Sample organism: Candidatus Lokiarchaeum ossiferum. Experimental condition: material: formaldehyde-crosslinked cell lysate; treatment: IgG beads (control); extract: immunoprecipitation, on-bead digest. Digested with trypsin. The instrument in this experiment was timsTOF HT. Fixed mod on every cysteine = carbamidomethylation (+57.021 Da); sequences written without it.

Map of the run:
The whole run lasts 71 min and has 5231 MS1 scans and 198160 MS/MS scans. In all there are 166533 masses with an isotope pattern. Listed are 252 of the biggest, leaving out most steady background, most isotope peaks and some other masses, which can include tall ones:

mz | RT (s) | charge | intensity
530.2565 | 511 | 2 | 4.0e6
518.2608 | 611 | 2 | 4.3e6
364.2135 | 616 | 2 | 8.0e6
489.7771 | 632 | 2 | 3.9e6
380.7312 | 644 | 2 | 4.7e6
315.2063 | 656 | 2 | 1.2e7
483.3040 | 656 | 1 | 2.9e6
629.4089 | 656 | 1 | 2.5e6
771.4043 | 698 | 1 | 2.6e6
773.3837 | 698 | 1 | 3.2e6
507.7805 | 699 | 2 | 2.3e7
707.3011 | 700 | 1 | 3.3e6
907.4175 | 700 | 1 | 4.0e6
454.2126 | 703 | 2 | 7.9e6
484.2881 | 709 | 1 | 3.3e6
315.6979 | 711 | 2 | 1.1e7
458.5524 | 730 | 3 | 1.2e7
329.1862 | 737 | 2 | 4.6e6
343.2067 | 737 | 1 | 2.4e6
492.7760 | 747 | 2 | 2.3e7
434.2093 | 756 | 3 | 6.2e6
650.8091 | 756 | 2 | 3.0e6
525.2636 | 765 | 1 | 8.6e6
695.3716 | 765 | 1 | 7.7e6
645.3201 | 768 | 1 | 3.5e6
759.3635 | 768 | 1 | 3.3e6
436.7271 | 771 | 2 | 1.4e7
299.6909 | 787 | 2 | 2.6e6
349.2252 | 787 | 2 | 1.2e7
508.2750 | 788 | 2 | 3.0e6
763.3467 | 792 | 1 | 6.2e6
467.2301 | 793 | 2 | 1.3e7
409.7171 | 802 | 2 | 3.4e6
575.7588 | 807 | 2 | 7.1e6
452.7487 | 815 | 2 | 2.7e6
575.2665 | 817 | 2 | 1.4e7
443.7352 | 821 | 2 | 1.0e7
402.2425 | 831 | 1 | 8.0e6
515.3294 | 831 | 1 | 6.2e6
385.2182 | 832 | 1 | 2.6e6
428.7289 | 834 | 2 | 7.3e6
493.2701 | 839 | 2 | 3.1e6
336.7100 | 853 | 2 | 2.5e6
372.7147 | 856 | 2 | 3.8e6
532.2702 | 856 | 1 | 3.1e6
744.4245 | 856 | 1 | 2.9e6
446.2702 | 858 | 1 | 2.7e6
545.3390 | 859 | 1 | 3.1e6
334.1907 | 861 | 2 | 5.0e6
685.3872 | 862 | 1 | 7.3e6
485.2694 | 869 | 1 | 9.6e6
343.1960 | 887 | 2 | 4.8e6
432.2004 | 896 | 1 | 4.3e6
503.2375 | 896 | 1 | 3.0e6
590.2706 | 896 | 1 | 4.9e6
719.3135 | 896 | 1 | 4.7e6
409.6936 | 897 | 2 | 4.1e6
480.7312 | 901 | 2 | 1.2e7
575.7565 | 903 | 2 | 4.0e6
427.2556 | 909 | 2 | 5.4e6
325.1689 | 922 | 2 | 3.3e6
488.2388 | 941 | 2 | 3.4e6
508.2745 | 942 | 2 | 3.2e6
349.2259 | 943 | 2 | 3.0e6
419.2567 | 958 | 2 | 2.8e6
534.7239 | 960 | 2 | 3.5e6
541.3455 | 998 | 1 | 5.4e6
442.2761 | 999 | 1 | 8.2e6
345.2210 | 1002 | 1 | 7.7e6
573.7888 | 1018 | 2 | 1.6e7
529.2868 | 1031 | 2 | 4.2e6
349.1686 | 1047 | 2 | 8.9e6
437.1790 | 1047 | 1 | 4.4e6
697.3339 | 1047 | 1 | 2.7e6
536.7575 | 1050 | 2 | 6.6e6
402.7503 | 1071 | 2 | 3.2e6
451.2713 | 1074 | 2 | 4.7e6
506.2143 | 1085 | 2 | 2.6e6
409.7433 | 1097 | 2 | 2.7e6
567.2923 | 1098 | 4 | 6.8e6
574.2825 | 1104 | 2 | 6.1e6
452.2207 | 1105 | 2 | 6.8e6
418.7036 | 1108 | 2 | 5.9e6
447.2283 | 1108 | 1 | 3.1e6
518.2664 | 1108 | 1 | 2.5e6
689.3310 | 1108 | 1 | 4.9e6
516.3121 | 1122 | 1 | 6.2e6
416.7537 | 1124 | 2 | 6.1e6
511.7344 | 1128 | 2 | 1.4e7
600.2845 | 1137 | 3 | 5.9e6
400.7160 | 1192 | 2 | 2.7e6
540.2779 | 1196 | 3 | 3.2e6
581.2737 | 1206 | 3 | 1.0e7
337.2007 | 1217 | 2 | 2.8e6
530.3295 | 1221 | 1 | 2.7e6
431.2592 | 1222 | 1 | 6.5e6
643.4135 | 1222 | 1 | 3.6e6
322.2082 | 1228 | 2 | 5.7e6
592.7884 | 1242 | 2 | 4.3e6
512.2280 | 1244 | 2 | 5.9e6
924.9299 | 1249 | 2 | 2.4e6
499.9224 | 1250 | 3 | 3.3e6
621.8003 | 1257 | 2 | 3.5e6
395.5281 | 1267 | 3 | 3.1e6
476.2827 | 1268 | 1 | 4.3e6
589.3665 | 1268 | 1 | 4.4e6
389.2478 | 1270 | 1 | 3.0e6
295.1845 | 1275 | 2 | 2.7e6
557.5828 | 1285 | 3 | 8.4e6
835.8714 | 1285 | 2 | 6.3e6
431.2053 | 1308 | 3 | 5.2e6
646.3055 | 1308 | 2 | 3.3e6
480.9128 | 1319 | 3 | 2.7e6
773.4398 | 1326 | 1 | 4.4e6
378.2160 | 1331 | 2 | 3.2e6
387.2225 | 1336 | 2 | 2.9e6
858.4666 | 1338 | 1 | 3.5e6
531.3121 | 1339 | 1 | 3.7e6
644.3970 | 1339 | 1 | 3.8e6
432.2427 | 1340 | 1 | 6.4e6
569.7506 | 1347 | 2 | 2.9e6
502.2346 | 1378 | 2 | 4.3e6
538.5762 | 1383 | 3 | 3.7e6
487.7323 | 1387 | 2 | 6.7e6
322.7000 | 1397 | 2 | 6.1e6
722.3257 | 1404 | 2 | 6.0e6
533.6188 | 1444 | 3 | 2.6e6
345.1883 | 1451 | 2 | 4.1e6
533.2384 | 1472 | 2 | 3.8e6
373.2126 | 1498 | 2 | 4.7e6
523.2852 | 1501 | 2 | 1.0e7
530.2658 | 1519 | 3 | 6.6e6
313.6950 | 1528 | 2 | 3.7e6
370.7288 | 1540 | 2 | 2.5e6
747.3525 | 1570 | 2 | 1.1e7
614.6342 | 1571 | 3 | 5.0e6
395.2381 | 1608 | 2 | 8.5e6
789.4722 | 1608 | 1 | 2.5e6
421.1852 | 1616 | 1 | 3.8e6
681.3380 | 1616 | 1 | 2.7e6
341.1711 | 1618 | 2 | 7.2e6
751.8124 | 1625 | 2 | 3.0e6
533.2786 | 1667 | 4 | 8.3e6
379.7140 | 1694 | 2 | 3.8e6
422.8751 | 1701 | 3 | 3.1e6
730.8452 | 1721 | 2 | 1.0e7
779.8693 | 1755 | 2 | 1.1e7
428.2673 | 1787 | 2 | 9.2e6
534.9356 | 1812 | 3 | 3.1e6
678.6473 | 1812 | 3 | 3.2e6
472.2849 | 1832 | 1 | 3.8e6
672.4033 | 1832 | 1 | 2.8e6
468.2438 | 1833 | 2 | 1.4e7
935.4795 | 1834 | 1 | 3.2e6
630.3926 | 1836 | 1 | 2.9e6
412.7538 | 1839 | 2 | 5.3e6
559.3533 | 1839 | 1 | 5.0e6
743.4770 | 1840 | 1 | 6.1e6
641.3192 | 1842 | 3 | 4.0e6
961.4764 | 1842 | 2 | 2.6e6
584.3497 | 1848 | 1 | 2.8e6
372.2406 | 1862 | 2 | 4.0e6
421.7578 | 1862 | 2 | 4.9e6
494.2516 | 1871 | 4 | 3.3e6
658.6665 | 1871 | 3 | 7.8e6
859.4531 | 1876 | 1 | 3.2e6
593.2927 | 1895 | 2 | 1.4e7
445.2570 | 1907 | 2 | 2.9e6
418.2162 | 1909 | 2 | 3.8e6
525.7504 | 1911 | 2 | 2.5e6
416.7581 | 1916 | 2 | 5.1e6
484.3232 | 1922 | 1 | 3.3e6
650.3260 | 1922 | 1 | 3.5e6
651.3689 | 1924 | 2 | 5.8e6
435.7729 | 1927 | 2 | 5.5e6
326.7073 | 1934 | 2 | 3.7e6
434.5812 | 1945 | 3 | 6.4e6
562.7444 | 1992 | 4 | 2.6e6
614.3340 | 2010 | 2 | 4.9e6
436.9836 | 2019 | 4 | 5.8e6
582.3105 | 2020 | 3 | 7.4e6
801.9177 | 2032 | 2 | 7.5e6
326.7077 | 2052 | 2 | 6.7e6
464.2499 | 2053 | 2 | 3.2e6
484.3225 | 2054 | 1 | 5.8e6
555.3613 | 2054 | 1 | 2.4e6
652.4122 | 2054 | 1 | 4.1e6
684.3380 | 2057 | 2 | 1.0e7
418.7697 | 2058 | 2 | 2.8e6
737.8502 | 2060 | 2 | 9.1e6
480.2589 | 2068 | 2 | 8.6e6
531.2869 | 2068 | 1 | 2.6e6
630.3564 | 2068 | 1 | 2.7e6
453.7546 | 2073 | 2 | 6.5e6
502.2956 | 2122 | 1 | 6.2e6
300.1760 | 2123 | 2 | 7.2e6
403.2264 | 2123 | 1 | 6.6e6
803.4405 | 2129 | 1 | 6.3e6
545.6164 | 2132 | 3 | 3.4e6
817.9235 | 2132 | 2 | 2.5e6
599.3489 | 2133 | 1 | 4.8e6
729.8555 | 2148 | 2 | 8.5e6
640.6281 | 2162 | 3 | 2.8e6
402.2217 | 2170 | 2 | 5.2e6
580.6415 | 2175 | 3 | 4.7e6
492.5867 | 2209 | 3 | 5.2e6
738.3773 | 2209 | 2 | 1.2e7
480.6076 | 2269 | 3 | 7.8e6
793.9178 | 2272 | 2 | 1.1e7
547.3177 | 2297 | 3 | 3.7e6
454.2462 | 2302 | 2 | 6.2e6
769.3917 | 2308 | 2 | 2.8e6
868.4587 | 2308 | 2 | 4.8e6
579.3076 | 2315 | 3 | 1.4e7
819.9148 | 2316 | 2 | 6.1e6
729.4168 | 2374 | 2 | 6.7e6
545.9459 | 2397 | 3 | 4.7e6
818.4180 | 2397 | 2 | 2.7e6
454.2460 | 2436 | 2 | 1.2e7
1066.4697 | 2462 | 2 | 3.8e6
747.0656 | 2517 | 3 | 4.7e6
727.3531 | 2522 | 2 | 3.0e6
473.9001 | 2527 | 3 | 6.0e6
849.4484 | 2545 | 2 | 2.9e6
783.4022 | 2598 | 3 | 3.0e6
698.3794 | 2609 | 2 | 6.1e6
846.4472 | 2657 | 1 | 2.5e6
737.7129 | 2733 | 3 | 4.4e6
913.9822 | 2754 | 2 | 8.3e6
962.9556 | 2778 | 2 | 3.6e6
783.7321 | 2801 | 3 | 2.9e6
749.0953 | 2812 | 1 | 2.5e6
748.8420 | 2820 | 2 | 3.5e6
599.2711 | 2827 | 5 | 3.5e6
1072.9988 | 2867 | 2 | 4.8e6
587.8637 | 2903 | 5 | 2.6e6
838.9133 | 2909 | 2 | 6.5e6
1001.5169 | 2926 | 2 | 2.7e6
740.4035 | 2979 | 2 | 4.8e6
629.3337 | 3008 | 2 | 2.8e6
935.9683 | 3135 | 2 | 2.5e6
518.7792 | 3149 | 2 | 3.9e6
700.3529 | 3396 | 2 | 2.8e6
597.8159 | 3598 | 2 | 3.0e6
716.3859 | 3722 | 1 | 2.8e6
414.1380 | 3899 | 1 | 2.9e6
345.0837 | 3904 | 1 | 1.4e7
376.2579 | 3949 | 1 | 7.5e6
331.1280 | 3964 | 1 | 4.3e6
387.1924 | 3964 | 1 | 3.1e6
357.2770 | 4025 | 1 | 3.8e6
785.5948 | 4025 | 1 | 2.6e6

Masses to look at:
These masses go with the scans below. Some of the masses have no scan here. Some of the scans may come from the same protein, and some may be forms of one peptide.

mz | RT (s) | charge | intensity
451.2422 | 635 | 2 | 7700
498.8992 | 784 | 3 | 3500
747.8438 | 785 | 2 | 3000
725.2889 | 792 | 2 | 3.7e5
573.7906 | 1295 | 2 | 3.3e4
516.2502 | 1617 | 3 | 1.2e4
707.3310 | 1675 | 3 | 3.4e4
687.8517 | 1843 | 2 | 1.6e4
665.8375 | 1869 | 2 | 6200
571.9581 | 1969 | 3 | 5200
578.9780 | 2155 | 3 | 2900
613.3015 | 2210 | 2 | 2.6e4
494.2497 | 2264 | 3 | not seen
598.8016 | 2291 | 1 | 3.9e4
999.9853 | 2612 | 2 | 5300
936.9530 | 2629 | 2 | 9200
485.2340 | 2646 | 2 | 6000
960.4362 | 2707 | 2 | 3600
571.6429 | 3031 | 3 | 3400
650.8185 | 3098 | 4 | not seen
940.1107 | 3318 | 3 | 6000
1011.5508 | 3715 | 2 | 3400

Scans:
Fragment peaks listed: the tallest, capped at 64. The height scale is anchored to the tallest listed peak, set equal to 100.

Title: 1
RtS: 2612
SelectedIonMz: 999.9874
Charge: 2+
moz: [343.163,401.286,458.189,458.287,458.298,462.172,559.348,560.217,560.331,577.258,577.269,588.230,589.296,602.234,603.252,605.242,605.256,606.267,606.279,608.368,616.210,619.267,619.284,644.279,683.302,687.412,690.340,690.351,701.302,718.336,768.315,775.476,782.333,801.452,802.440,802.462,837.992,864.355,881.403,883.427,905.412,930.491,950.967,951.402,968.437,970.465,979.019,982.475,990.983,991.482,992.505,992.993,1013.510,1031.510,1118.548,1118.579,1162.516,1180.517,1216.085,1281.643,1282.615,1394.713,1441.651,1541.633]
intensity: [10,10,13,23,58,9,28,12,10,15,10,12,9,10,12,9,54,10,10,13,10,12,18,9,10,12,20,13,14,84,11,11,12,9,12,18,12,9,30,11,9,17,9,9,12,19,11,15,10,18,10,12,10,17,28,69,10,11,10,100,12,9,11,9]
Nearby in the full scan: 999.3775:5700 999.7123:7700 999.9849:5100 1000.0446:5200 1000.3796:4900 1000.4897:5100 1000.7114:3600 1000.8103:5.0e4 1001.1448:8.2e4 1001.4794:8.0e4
Putative peptide: VNEDFIYSTENQTPLTK (prob. 99%)
Identified fragments:
343.163: b3
458.189: b4
458.298: y4
559.348: y5
588.230: b5-NH3
605.256: b5
687.412: y6
690.351: a6
701.302: b6-NH3
718.336: b6
801.452: y7
881.403: b7
930.491: y8
951.402: b8-NH3
968.437: b8
990.983: precursor-H2O²⁺
991.482: precursor-NH3²⁺
1013.510: y9-H2O
1118.579: y10
1180.517: b10-H2O
1281.643: y11
1394.713: y12

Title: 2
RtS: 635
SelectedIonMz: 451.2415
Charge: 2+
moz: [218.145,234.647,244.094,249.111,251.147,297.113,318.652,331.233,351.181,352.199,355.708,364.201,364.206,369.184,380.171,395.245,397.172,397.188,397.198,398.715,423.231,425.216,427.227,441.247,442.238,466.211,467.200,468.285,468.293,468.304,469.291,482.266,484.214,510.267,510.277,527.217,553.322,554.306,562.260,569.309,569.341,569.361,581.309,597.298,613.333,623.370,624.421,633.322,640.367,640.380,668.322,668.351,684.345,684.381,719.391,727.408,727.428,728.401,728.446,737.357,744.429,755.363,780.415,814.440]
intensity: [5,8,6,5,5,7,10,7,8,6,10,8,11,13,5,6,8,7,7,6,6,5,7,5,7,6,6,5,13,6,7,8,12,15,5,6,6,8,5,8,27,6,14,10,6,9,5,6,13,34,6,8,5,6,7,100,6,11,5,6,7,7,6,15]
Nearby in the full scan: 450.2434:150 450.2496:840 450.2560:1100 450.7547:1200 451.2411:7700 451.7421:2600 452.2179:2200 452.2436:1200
Putative peptide: SSSATHIAK (prob. 99%)
Identified fragments:
234.647: y4²⁺
244.094: b3-H2O
251.147: internal HI
331.233: y3
352.199: internal THI
364.206: y7²⁺
369.184: b8-H2O²⁺
398.715: y8-H2O²⁺
423.231: internal ATHI
442.238: precursor-H2O²⁺
468.293: y4
569.341: y5
640.380: y6
684.345: b7
727.408: y7
737.357: b8-H2O
755.363: b8
814.440: y8

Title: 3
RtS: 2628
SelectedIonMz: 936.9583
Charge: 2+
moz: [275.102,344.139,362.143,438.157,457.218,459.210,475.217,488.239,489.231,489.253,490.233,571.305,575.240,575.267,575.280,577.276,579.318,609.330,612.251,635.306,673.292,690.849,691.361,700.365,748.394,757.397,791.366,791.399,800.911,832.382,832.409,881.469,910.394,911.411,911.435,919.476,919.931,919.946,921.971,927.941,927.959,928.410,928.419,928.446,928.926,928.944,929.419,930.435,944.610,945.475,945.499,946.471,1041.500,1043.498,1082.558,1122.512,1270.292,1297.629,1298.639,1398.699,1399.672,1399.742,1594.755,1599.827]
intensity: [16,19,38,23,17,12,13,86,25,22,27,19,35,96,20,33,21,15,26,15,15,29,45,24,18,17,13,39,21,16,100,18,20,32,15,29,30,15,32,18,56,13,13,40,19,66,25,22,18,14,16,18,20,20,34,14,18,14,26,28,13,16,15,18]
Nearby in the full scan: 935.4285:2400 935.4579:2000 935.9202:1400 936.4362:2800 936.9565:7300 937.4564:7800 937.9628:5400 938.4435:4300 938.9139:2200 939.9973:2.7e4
Putative peptide: [Acetyl]-TMSITNTHLSGISPEDK (prob. 99%)
Identified fragments:
275.102: b2
362.143: b3
457.218: b4-H2O
475.217: b4
488.239: y4
575.267: y5
673.292: b6-NH3
690.849: y13-H2O²⁺
791.366: b7
791.399: y15-NH3²⁺
832.409: y8
910.394: b8-H2O
927.941: precursor-H2O²⁺
928.419: b8
928.446: precursor-NH3²⁺
928.944: precursor-NH3²⁺ iso1
945.499: y9
1041.500: b9
1082.558: y10
1297.629: y12
1298.639: b12
1398.699: y13
1594.755: b15-NH3

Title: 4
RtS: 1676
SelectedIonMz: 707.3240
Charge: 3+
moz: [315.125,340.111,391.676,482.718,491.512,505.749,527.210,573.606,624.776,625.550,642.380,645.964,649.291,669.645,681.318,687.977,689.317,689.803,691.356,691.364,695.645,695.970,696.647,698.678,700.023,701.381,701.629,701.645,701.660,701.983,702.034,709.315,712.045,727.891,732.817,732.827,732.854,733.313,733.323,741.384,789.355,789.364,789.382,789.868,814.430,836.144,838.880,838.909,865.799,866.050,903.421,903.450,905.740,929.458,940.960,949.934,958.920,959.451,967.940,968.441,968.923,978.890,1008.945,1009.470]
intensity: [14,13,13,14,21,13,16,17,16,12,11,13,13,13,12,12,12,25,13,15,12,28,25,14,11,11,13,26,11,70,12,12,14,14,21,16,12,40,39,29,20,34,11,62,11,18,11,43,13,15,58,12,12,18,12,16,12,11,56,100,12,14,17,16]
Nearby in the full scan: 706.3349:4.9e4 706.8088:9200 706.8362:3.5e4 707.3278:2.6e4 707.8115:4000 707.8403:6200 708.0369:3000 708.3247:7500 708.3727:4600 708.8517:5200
Putative peptide: NAEEVLSERETEYHEER (prob. 99%)
Identified fragments:
315.125: b3
505.749: b9-H2O²⁺
624.776: y9²⁺
689.317: y10²⁺
701.645: precursor-NH3³⁺
732.817: y11²⁺
733.323: y5
789.364: y12²⁺
789.868: y12²⁺ iso1
838.909: y13²⁺
903.421: y14²⁺
958.920: y15-H2O²⁺
967.940: y15²⁺
968.441: y15²⁺ iso1

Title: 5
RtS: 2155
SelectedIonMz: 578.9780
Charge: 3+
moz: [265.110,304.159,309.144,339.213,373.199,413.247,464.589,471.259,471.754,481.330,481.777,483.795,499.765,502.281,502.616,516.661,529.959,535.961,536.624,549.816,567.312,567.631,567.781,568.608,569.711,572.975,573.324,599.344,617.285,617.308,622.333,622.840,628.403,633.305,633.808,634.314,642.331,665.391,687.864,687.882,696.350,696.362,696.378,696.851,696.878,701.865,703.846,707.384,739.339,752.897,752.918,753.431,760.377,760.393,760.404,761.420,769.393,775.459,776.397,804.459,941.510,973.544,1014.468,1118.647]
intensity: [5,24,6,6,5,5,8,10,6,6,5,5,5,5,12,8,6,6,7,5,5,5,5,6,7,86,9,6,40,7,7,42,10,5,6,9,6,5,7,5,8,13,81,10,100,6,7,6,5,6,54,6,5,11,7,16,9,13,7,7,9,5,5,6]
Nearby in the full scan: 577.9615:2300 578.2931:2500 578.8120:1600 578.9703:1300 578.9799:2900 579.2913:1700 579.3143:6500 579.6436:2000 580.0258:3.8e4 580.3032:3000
Putative peptide: ETIFFRPVKPTDER (prob. 99%)
Identified fragments:
304.159: y2
309.144: y5²⁺
373.199: y6²⁺
464.589: y11³⁺
471.259: y8²⁺
502.281: y12³⁺
535.961: y13³⁺
572.975: precursor-H2O³⁺
599.344: b10-H2O²⁺
617.285: y5
622.840: y10²⁺
687.864: y11-NH3²⁺
696.378: y11²⁺
696.878: y11²⁺ iso1
707.384: b12-H2O²⁺
752.918: y12²⁺
776.397: b6-H2O
941.510: y8
1118.647: b9

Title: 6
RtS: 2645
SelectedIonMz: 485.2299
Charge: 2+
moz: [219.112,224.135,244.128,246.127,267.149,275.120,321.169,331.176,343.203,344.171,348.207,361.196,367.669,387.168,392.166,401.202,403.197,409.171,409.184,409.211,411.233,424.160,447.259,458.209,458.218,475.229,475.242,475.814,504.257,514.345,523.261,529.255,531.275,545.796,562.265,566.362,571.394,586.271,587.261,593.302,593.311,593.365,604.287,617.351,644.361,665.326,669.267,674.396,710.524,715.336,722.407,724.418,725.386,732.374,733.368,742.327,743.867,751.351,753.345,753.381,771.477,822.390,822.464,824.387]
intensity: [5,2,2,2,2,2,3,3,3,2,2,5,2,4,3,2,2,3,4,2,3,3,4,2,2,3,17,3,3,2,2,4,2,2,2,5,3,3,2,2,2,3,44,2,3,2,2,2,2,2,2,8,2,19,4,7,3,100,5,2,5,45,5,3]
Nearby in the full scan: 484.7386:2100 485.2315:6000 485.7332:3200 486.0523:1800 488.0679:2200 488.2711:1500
Putative peptide: FAFENWR (prob. 99%)
Identified fragments:
219.112: b2
344.171: y2-NH3
361.196: y2
367.669: y5-NH3²⁺
458.218: y3-NH3
475.242: y3
586.271: y4-H2O
587.261: y4-NH3
604.287: y4
751.351: y5
822.390: y6

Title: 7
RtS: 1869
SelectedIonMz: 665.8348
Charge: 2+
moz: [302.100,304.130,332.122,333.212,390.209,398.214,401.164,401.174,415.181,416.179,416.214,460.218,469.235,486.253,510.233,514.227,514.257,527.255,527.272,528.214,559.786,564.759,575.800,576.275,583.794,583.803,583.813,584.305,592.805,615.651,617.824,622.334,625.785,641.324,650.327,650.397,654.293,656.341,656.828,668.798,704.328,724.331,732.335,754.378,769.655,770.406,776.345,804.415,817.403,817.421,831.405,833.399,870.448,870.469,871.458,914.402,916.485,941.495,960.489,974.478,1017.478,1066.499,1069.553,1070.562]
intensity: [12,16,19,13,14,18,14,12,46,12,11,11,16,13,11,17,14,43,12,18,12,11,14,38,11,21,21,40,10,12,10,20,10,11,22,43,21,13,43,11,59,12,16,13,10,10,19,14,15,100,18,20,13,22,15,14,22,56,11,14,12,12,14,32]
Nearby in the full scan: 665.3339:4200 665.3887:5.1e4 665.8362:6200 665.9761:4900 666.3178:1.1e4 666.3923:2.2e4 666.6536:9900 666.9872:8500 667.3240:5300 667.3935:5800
Putative peptide: IDADVIQADGGTR (prob. 90%)
Identified fragments:
302.100: internal DAD
390.209: y4
401.164: internal DADV
415.181: b4
486.253: a5
514.257: b5
576.275: y6
656.828: precursor-H2O²⁺
704.328: y7
817.421: y8
916.485: y9

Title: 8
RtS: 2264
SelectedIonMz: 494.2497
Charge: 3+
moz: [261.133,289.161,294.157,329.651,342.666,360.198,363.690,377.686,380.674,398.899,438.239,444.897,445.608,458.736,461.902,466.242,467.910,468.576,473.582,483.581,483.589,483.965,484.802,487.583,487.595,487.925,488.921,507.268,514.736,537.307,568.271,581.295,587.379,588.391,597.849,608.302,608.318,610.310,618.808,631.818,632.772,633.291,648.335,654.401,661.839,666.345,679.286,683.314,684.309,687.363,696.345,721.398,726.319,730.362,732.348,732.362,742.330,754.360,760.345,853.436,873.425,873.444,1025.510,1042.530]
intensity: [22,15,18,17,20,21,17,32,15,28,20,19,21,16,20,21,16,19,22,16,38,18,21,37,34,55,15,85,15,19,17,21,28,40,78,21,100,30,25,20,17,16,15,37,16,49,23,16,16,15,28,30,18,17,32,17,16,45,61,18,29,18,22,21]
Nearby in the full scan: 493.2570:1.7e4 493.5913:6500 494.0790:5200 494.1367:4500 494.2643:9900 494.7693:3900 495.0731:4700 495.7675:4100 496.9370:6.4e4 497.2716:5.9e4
Putative peptide: MIGHTGYLTFANR (prob. 99%)
Identified fragments:
289.161: y2
360.198: y3
380.674: b7²⁺
507.268: y4
581.295: y10-H2O²⁺
608.318: y5
618.808: y11²⁺
666.345: y12-H2O²⁺
721.398: y6
732.348: a7
742.330: b7-H2O
760.345: b7
873.425: b8
1025.510: y9-NH3
1042.530: y9

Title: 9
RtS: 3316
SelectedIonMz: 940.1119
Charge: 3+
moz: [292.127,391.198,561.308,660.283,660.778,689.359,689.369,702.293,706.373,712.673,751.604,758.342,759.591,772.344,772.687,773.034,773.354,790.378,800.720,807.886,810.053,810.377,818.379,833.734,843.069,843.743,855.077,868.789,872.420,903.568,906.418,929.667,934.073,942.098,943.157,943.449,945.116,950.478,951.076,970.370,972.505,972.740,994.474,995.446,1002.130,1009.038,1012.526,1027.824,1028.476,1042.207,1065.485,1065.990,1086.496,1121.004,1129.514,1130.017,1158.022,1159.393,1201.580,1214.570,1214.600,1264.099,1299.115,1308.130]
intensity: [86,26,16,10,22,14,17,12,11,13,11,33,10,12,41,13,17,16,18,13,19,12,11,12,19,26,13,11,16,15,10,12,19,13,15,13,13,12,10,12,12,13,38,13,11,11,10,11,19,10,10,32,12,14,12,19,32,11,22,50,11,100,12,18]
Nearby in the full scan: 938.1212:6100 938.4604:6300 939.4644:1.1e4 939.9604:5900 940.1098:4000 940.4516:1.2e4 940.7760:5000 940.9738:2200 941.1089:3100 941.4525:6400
Putative peptide: unknown

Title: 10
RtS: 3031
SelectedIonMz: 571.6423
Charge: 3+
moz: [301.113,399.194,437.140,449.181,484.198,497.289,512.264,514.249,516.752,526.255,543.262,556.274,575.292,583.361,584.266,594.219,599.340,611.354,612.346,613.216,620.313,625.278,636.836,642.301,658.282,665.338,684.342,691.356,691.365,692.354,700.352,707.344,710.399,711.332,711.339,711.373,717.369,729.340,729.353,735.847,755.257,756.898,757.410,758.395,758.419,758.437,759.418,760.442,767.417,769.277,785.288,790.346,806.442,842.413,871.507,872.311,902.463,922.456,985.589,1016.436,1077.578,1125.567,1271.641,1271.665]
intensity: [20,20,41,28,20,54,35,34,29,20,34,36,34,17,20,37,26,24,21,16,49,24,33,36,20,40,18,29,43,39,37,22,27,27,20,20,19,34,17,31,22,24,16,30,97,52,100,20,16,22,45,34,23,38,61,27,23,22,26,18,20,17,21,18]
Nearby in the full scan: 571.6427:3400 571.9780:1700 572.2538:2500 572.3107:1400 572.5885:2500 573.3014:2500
Putative peptide: TVIQDGDLIFIVHDK (prob. 99%)
Identified fragments:
301.113: internal QDG
399.194: y3
497.289: internal FIVH
611.354: y5
691.356: y12-H2O²⁺
700.352: y12²⁺
711.332: b7-H2O
729.340: b7
756.898: y13²⁺
758.419: y6
806.442: y14²⁺
842.413: b8
871.507: y7
1271.665: y11

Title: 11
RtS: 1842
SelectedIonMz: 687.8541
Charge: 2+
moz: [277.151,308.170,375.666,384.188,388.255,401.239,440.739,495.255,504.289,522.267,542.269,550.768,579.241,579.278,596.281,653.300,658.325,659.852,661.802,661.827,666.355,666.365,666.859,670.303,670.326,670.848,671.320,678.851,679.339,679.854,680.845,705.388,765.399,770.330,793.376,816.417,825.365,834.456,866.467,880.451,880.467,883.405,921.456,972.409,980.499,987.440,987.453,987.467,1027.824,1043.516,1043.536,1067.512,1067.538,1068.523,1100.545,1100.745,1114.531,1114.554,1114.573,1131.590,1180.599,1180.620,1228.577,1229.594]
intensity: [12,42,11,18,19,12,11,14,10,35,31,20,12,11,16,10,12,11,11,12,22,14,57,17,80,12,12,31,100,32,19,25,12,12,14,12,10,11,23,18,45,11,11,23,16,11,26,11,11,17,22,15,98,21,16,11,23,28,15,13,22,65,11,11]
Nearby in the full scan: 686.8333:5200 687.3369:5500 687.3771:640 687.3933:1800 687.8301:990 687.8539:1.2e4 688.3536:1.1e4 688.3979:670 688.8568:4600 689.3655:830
Putative peptide: GHISNSYLDLQK (prob. 99%)
Identified fragments:
308.170: b3
388.255: y3
542.269: b10-NH3²⁺
550.768: b10²⁺
579.241: b6-NH3
596.281: b6
678.851: precursor-H2O²⁺
679.339: precursor-NH3²⁺
866.467: y7
980.499: y8
987.453: b9
1067.538: y9
1100.545: b10
1180.620: y10
1228.577: b11

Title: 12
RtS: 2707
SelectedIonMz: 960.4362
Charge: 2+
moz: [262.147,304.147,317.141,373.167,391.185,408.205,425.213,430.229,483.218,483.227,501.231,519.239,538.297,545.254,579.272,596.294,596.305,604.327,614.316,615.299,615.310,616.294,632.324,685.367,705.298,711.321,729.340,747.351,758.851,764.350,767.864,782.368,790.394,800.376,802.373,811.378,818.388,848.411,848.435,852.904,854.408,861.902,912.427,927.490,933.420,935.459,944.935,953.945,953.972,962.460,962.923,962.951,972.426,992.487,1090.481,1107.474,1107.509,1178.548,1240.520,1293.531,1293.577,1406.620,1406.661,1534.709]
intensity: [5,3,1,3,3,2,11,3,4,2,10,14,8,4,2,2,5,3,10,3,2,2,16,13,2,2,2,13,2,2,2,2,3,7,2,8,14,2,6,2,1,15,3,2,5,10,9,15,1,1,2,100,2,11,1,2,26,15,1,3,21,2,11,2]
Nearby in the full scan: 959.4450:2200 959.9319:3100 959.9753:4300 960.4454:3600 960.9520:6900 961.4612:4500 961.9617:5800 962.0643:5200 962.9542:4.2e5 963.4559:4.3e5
Putative peptide: unidentified

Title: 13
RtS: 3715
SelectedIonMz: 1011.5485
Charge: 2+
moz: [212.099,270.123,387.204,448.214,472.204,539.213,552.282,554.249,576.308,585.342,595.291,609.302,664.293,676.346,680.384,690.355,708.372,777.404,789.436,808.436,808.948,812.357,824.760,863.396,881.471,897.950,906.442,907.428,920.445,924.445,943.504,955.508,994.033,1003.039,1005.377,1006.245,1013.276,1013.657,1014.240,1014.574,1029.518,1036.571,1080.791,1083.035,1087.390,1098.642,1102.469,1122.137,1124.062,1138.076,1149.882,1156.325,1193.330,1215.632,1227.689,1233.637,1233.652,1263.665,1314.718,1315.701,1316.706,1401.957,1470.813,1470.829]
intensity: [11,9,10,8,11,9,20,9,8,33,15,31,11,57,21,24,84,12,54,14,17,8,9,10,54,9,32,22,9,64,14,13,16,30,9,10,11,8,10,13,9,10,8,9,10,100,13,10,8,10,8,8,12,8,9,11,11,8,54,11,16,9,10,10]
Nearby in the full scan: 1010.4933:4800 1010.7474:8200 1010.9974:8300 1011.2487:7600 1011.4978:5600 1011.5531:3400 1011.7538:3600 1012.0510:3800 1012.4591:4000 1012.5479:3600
Putative peptide: IFFGSGVSEPLVLTGELEK (prob. 90%)
Identified fragments:
552.282: b5
609.302: b6
676.346: y6
690.355: b7-H2O
708.372: b7
777.404: b8-H2O
789.436: y7
881.471: y17²⁺
906.442: b9-H2O
924.445: b9
1003.039: precursor-NH3²⁺
1098.642: y10
1215.632: b12-H2O
1227.689: y11
1233.652: b12
1314.718: y12
1470.813: y14

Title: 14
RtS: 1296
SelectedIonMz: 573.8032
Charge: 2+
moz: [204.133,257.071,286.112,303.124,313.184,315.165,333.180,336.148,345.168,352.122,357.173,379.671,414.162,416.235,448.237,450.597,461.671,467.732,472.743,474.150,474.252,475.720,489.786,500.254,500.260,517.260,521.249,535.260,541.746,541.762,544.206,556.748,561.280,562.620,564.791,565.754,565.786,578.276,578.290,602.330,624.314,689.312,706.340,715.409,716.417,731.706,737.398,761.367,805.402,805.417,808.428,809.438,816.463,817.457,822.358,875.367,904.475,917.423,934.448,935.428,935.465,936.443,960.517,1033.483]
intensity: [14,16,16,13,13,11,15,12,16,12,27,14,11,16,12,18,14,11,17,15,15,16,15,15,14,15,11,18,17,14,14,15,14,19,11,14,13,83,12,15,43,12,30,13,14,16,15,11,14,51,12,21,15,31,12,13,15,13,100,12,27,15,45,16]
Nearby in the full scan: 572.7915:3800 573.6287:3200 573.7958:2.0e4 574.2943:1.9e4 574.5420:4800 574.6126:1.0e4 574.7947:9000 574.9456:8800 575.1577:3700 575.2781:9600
Putative peptide: LVEVQGTSEGK (prob. 99%)
Identified fragments:
204.133: y2
315.165: y3-H2O
333.180: y3
357.173: internal EVQ
467.732: y9²⁺
517.260: y10²⁺
521.249: y5
564.791: precursor-H2O²⁺
578.276: y6
689.312: y7-NH3
706.340: y7
805.402: y8
917.423: y9-NH3
934.448: y9

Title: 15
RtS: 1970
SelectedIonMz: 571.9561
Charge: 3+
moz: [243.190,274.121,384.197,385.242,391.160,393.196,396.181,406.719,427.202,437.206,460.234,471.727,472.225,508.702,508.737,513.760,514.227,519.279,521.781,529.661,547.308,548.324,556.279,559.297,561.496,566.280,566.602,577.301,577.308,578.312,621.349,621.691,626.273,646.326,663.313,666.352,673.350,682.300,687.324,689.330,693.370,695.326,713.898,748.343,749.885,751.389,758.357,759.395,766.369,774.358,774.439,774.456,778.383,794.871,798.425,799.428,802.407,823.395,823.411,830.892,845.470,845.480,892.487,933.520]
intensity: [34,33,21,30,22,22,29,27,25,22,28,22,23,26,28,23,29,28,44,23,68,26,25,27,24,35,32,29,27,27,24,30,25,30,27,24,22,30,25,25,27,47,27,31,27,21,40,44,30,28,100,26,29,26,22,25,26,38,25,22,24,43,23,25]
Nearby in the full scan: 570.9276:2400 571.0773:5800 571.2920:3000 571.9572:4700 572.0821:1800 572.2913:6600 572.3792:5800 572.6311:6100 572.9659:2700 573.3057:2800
Putative peptide: RLGYSSNIQSNFEAK (prob. 90%)
Identified fragments:
460.234: y8-NH3²⁺
559.297: b5-H2O
566.280: precursor-NH3³⁺
577.308: b5
646.326: b6-H2O
695.326: y6
778.383: b7
823.395: y7

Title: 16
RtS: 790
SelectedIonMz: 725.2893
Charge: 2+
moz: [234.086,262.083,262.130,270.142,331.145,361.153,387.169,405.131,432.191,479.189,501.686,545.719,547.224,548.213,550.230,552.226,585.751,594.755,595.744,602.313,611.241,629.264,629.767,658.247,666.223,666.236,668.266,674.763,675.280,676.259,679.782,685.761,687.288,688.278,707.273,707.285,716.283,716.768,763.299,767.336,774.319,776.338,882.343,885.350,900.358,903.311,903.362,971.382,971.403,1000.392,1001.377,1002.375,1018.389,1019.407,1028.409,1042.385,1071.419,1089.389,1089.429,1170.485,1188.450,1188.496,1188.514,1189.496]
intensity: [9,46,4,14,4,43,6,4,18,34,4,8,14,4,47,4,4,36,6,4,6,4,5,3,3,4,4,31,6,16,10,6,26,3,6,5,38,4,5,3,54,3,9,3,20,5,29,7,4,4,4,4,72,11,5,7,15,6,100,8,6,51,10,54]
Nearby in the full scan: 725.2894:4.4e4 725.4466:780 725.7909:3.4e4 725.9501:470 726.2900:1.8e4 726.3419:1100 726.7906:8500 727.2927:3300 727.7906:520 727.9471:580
Putative peptide: TCVADESHGGCEK (prob. 75%)
Identified fragments:
234.086: a2
262.083: b2
331.145: internal CVA
361.153: b3
432.191: b4
479.189: b9²⁺
547.224: b5
550.230: y5
585.751: y11-H2O²⁺
594.755: y11²⁺
658.247: b6-H2O
674.763: y12²⁺
676.259: b6
687.288: y6
716.283: precursor-H2O²⁺
716.768: precursor-NH3²⁺
763.299: b7
774.319: y7
882.343: b8-H2O
885.350: y8-H2O
900.358: b8
903.362: y8
1000.392: y9-H2O
1001.377: y9-NH3
1002.375: y9-NH3 iso1
1018.389: y9
1071.419: y10-H2O
1089.429: y10
1170.485: y11-H2O
1188.496: y11
1189.496: y11 iso1

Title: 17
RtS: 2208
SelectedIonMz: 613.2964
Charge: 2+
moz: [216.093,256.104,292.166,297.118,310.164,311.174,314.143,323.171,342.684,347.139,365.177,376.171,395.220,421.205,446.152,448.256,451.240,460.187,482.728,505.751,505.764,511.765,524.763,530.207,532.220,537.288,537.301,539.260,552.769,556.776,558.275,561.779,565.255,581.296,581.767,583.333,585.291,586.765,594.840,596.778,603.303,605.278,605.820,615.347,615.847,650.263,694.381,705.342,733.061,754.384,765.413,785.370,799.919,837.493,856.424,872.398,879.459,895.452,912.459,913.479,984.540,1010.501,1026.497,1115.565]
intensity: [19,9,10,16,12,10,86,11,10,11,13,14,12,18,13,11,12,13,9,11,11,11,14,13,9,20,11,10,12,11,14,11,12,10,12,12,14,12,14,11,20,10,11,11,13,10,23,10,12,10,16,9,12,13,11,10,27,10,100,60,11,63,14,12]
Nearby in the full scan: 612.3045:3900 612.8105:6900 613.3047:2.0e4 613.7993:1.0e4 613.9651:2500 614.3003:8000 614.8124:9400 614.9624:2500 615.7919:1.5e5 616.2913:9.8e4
Putative peptide: SQMNALDYVGK (prob. 99%)
Identified fragments:
347.139: b3
448.256: y4-H2O
505.751: y9²⁺
532.220: b5
581.296: y5
694.381: y6
765.413: y7
879.459: y8
1010.501: y9

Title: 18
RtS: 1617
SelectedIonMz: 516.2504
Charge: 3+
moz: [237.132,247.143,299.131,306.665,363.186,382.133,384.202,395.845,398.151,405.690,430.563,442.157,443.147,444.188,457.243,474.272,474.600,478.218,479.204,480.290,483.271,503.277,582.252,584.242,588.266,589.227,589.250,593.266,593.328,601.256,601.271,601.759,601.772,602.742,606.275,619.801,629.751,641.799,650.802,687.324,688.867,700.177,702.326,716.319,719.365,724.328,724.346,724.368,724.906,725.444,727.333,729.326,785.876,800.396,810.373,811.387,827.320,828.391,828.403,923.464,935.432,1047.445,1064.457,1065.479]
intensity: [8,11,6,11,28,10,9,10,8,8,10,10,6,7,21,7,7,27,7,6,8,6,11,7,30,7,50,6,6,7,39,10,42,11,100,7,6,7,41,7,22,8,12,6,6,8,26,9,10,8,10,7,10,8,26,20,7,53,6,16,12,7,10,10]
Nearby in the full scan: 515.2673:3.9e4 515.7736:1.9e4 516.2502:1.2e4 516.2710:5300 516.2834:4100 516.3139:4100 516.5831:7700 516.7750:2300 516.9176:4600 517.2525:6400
Putative peptide: VFVHEDTIQDTDK (prob. 99%)
Identified fragments:
247.143: b2
306.665: b5²⁺
363.186: y3
382.133: internal HED
384.202: internal FVH
405.690: b7-H2O²⁺
478.218: y4
483.271: b4
588.266: y5-H2O
589.250: y5-NH3
601.271: y10²⁺
601.772: y10²⁺ iso1
606.275: y5
641.799: y11-H2O²⁺
650.802: y11²⁺
702.326: y6-NH3
719.365: y6
724.346: y12²⁺
727.333: b6
800.396: a7
810.373: b7-H2O
828.391: b7
923.464: b8-H2O
935.432: y8
1047.445: y9-NH3
1064.457: y9

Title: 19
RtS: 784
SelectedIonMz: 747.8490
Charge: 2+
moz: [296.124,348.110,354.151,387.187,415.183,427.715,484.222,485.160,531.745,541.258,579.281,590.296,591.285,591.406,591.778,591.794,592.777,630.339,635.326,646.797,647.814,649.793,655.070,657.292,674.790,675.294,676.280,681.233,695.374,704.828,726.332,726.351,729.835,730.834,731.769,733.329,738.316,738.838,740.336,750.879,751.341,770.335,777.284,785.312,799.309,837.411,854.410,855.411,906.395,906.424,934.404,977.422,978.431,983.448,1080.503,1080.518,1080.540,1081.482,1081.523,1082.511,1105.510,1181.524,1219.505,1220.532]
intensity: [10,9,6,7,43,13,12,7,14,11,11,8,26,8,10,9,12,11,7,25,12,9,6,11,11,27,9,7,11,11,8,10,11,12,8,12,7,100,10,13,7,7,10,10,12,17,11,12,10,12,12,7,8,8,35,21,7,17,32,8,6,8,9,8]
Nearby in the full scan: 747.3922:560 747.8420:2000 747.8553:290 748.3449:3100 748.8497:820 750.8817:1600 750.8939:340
Putative peptide: SPETPEQHAQNEK (prob. 99%)
Identified fragments:
296.124: b3-H2O
387.187: a4
415.183: b4
427.715: y7²⁺
531.745: y9-H2O²⁺
591.285: y10²⁺
646.797: y11-H2O²⁺
674.790: b12²⁺
726.351: y6
738.838: precursor-H2O²⁺
854.410: y7
855.411: y7 iso1
906.395: b8
977.422: b9
978.431: b9 iso1
983.448: y8
1080.503: y9
1105.510: b10

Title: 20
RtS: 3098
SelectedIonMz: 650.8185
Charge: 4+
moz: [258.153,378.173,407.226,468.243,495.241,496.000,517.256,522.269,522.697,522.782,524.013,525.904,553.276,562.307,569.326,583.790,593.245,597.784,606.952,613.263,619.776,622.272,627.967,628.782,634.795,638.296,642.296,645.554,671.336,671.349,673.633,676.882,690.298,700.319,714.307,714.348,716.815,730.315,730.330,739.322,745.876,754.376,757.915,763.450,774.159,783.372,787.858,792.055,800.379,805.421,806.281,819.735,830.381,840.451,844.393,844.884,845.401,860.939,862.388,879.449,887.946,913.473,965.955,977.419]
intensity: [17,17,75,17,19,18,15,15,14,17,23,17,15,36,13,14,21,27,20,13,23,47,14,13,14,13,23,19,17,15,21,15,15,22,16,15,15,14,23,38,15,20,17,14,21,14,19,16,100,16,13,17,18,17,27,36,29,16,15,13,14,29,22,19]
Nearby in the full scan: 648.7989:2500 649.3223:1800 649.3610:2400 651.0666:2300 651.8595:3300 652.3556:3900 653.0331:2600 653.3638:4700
Putative peptide: FSEIDHFVYHDSPLIEYTPYK (prob. 90%)
Identified fragments:
407.226: y3
562.307: y9²⁺
638.296: b10²⁺
671.336: y5
730.315: b12-H2O²⁺
739.322: b12²⁺
787.858: b13²⁺
800.379: y6
844.393: b14²⁺
913.473: y7

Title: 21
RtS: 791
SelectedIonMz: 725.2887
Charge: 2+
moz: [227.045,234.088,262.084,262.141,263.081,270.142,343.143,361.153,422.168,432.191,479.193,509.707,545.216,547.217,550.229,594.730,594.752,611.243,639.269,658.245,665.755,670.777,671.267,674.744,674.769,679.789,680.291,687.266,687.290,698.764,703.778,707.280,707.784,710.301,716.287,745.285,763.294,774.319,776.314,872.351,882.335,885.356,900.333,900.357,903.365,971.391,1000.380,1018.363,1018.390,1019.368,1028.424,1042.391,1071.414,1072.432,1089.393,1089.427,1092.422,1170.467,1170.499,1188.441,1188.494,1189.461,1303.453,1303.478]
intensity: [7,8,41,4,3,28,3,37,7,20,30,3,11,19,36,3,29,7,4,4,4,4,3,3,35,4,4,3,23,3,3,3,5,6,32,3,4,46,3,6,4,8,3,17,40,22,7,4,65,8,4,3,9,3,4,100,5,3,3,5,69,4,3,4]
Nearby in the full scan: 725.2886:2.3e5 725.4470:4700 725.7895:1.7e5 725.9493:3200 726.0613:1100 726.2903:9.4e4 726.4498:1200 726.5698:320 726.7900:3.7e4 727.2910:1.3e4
Putative peptide: TCVADESHGGCEK (prob. 75%)
Identified fragments:
234.088: a2
262.084: b2
343.143: b3-H2O
361.153: b3
432.191: b4
479.193: b9²⁺
545.216: y10²⁺
547.217: b5
550.229: y5
594.752: y11²⁺
658.245: b6-H2O
665.755: y12-H2O²⁺
674.769: y12²⁺
687.290: y6
716.287: precursor-H2O²⁺
745.285: b7-H2O
763.294: b7
774.319: y7
882.335: b8-H2O
885.356: y8-H2O
900.357: b8
903.365: y8
1000.380: y9-H2O
1018.390: y9
1071.414: y10-H2O
1089.427: y10
1170.499: y11-H2O
1188.494: y11
1303.478: b12

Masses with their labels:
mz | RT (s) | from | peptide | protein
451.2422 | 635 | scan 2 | SSSATHIAK | DNA-directed RNA polymerase subunit beta (A0ABY6HSL7)
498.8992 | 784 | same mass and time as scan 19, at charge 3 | SPETPEQHAQNEK | Butyrate:acetyl-CoA coenzyme A-transferase (A0ABY6HRH6)
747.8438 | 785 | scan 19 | SPETPEQHAQNEK | Butyrate:acetyl-CoA coenzyme A-transferase (A0ABY6HRH6)
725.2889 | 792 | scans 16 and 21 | TCVADESHGGCEK (uncertain) | -
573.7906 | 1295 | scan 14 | LVEVQGTSEGK | Exosome complex component Rrp41 (A0ABY6HP20)
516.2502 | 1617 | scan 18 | VFVHEDTIQDTDK | Ferredoxin-type protein NapF (A0ABY6HW74)
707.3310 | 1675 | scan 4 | NAEEVLSERETEYHEER | histidine kinase (A0ABY6HYC7)
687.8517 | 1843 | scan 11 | GHISNSYLDLQK | Ferredoxin-type protein NapF (A0ABY6HW74)
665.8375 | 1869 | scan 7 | IDADVIQADGGTR | Exosome complex component Rrp41 (A0ABY6HP20)
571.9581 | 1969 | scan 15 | RLGYSSNIQSNFEAK | Ferredoxin-type protein NapF (A0ABY6HW74)
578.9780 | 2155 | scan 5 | ETIFFRPVKPTDER | Butyrate:acetyl-CoA coenzyme A-transferase (A0ABY6HRH6)
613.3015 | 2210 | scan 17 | SQMNALDYVGK | DNA-directed RNA polymerase subunit beta (A0ABY6HSL7)
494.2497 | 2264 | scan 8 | MIGHTGYLTFANR | tRNA (adenine(58)-N(1))-methyltransferase catalytic subunit TRM61 C-terminal domain-containing protein (A0ABY6HYX8)
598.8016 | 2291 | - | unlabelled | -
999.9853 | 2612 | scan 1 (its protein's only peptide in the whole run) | VNEDFIYSTENQTPLTK | Polysaccharide biosynthesis protein CapD-like domain-containing protein (A0ABY6HZP5) (rests on one peptide)
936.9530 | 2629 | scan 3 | [Acetyl]-TMSITNTHLSGISPEDK | DNA-directed RNA polymerase subunit beta (A0ABY6HSL7)
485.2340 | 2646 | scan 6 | FAFENWR | Butyrate:acetyl-CoA coenzyme A-transferase (A0ABY6HRH6)
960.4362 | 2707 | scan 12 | unlabelled | -
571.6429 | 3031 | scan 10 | TVIQDGDLIFIVHDK | tRNA (adenine(58)-N(1))-methyltransferase catalytic subunit TRM61 C-terminal domain-containing protein (A0ABY6HYX8)
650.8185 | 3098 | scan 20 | FSEIDHFVYHDSPLIEYTPYK | Butyrate:acetyl-CoA coenzyme A-transferase (A0ABY6HRH6)
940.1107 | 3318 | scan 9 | unlabelled | -
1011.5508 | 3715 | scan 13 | IFFGSGVSEPLVLTGELEK | Butyrate:acetyl-CoA coenzyme A-transferase (A0ABY6HRH6)

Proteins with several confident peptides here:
- Scans 2, 3 and 17: 3 peptides of DNA-directed RNA polymerase subunit beta (NEF87_002137, A0ABY6HSL7). These scans cover residues 2-18, 195-203 and 286-296 of its 1130 residues.
- Scans 5, 6, 13, 19 and 20: 5 peptides of Butyrate:acetyl-CoA coenzyme A-transferase (NEF87_002311, A0ABY6HRH6). These scans cover residues 4-10, 33-51, 180-200, 204-216 and 475-488 of its 644 residues.
- Scans 7 and 14: 2 peptides of Exosome complex component Rrp41 (NEF87_001456, A0ABY6HP20). These scans cover residues 122-134 and 205-215 of its 246 residues.
- Scans 8 and 10: 2 peptides of tRNA (adenine(58)-N(1))-methyltransferase catalytic subunit TRM61 C-terminal domain-containing protein (NEF87_004049, A0ABY6HYX8). These scans cover residues 11-25 and 252-264 of its 483 residues.
- Scans 11, 15 and 18: 3 peptides of Ferredoxin-type protein NapF (NEF87_004056, A0ABY6HW74). These scans cover residues 2-13, 146-158 and 268-282 of its 443 residues.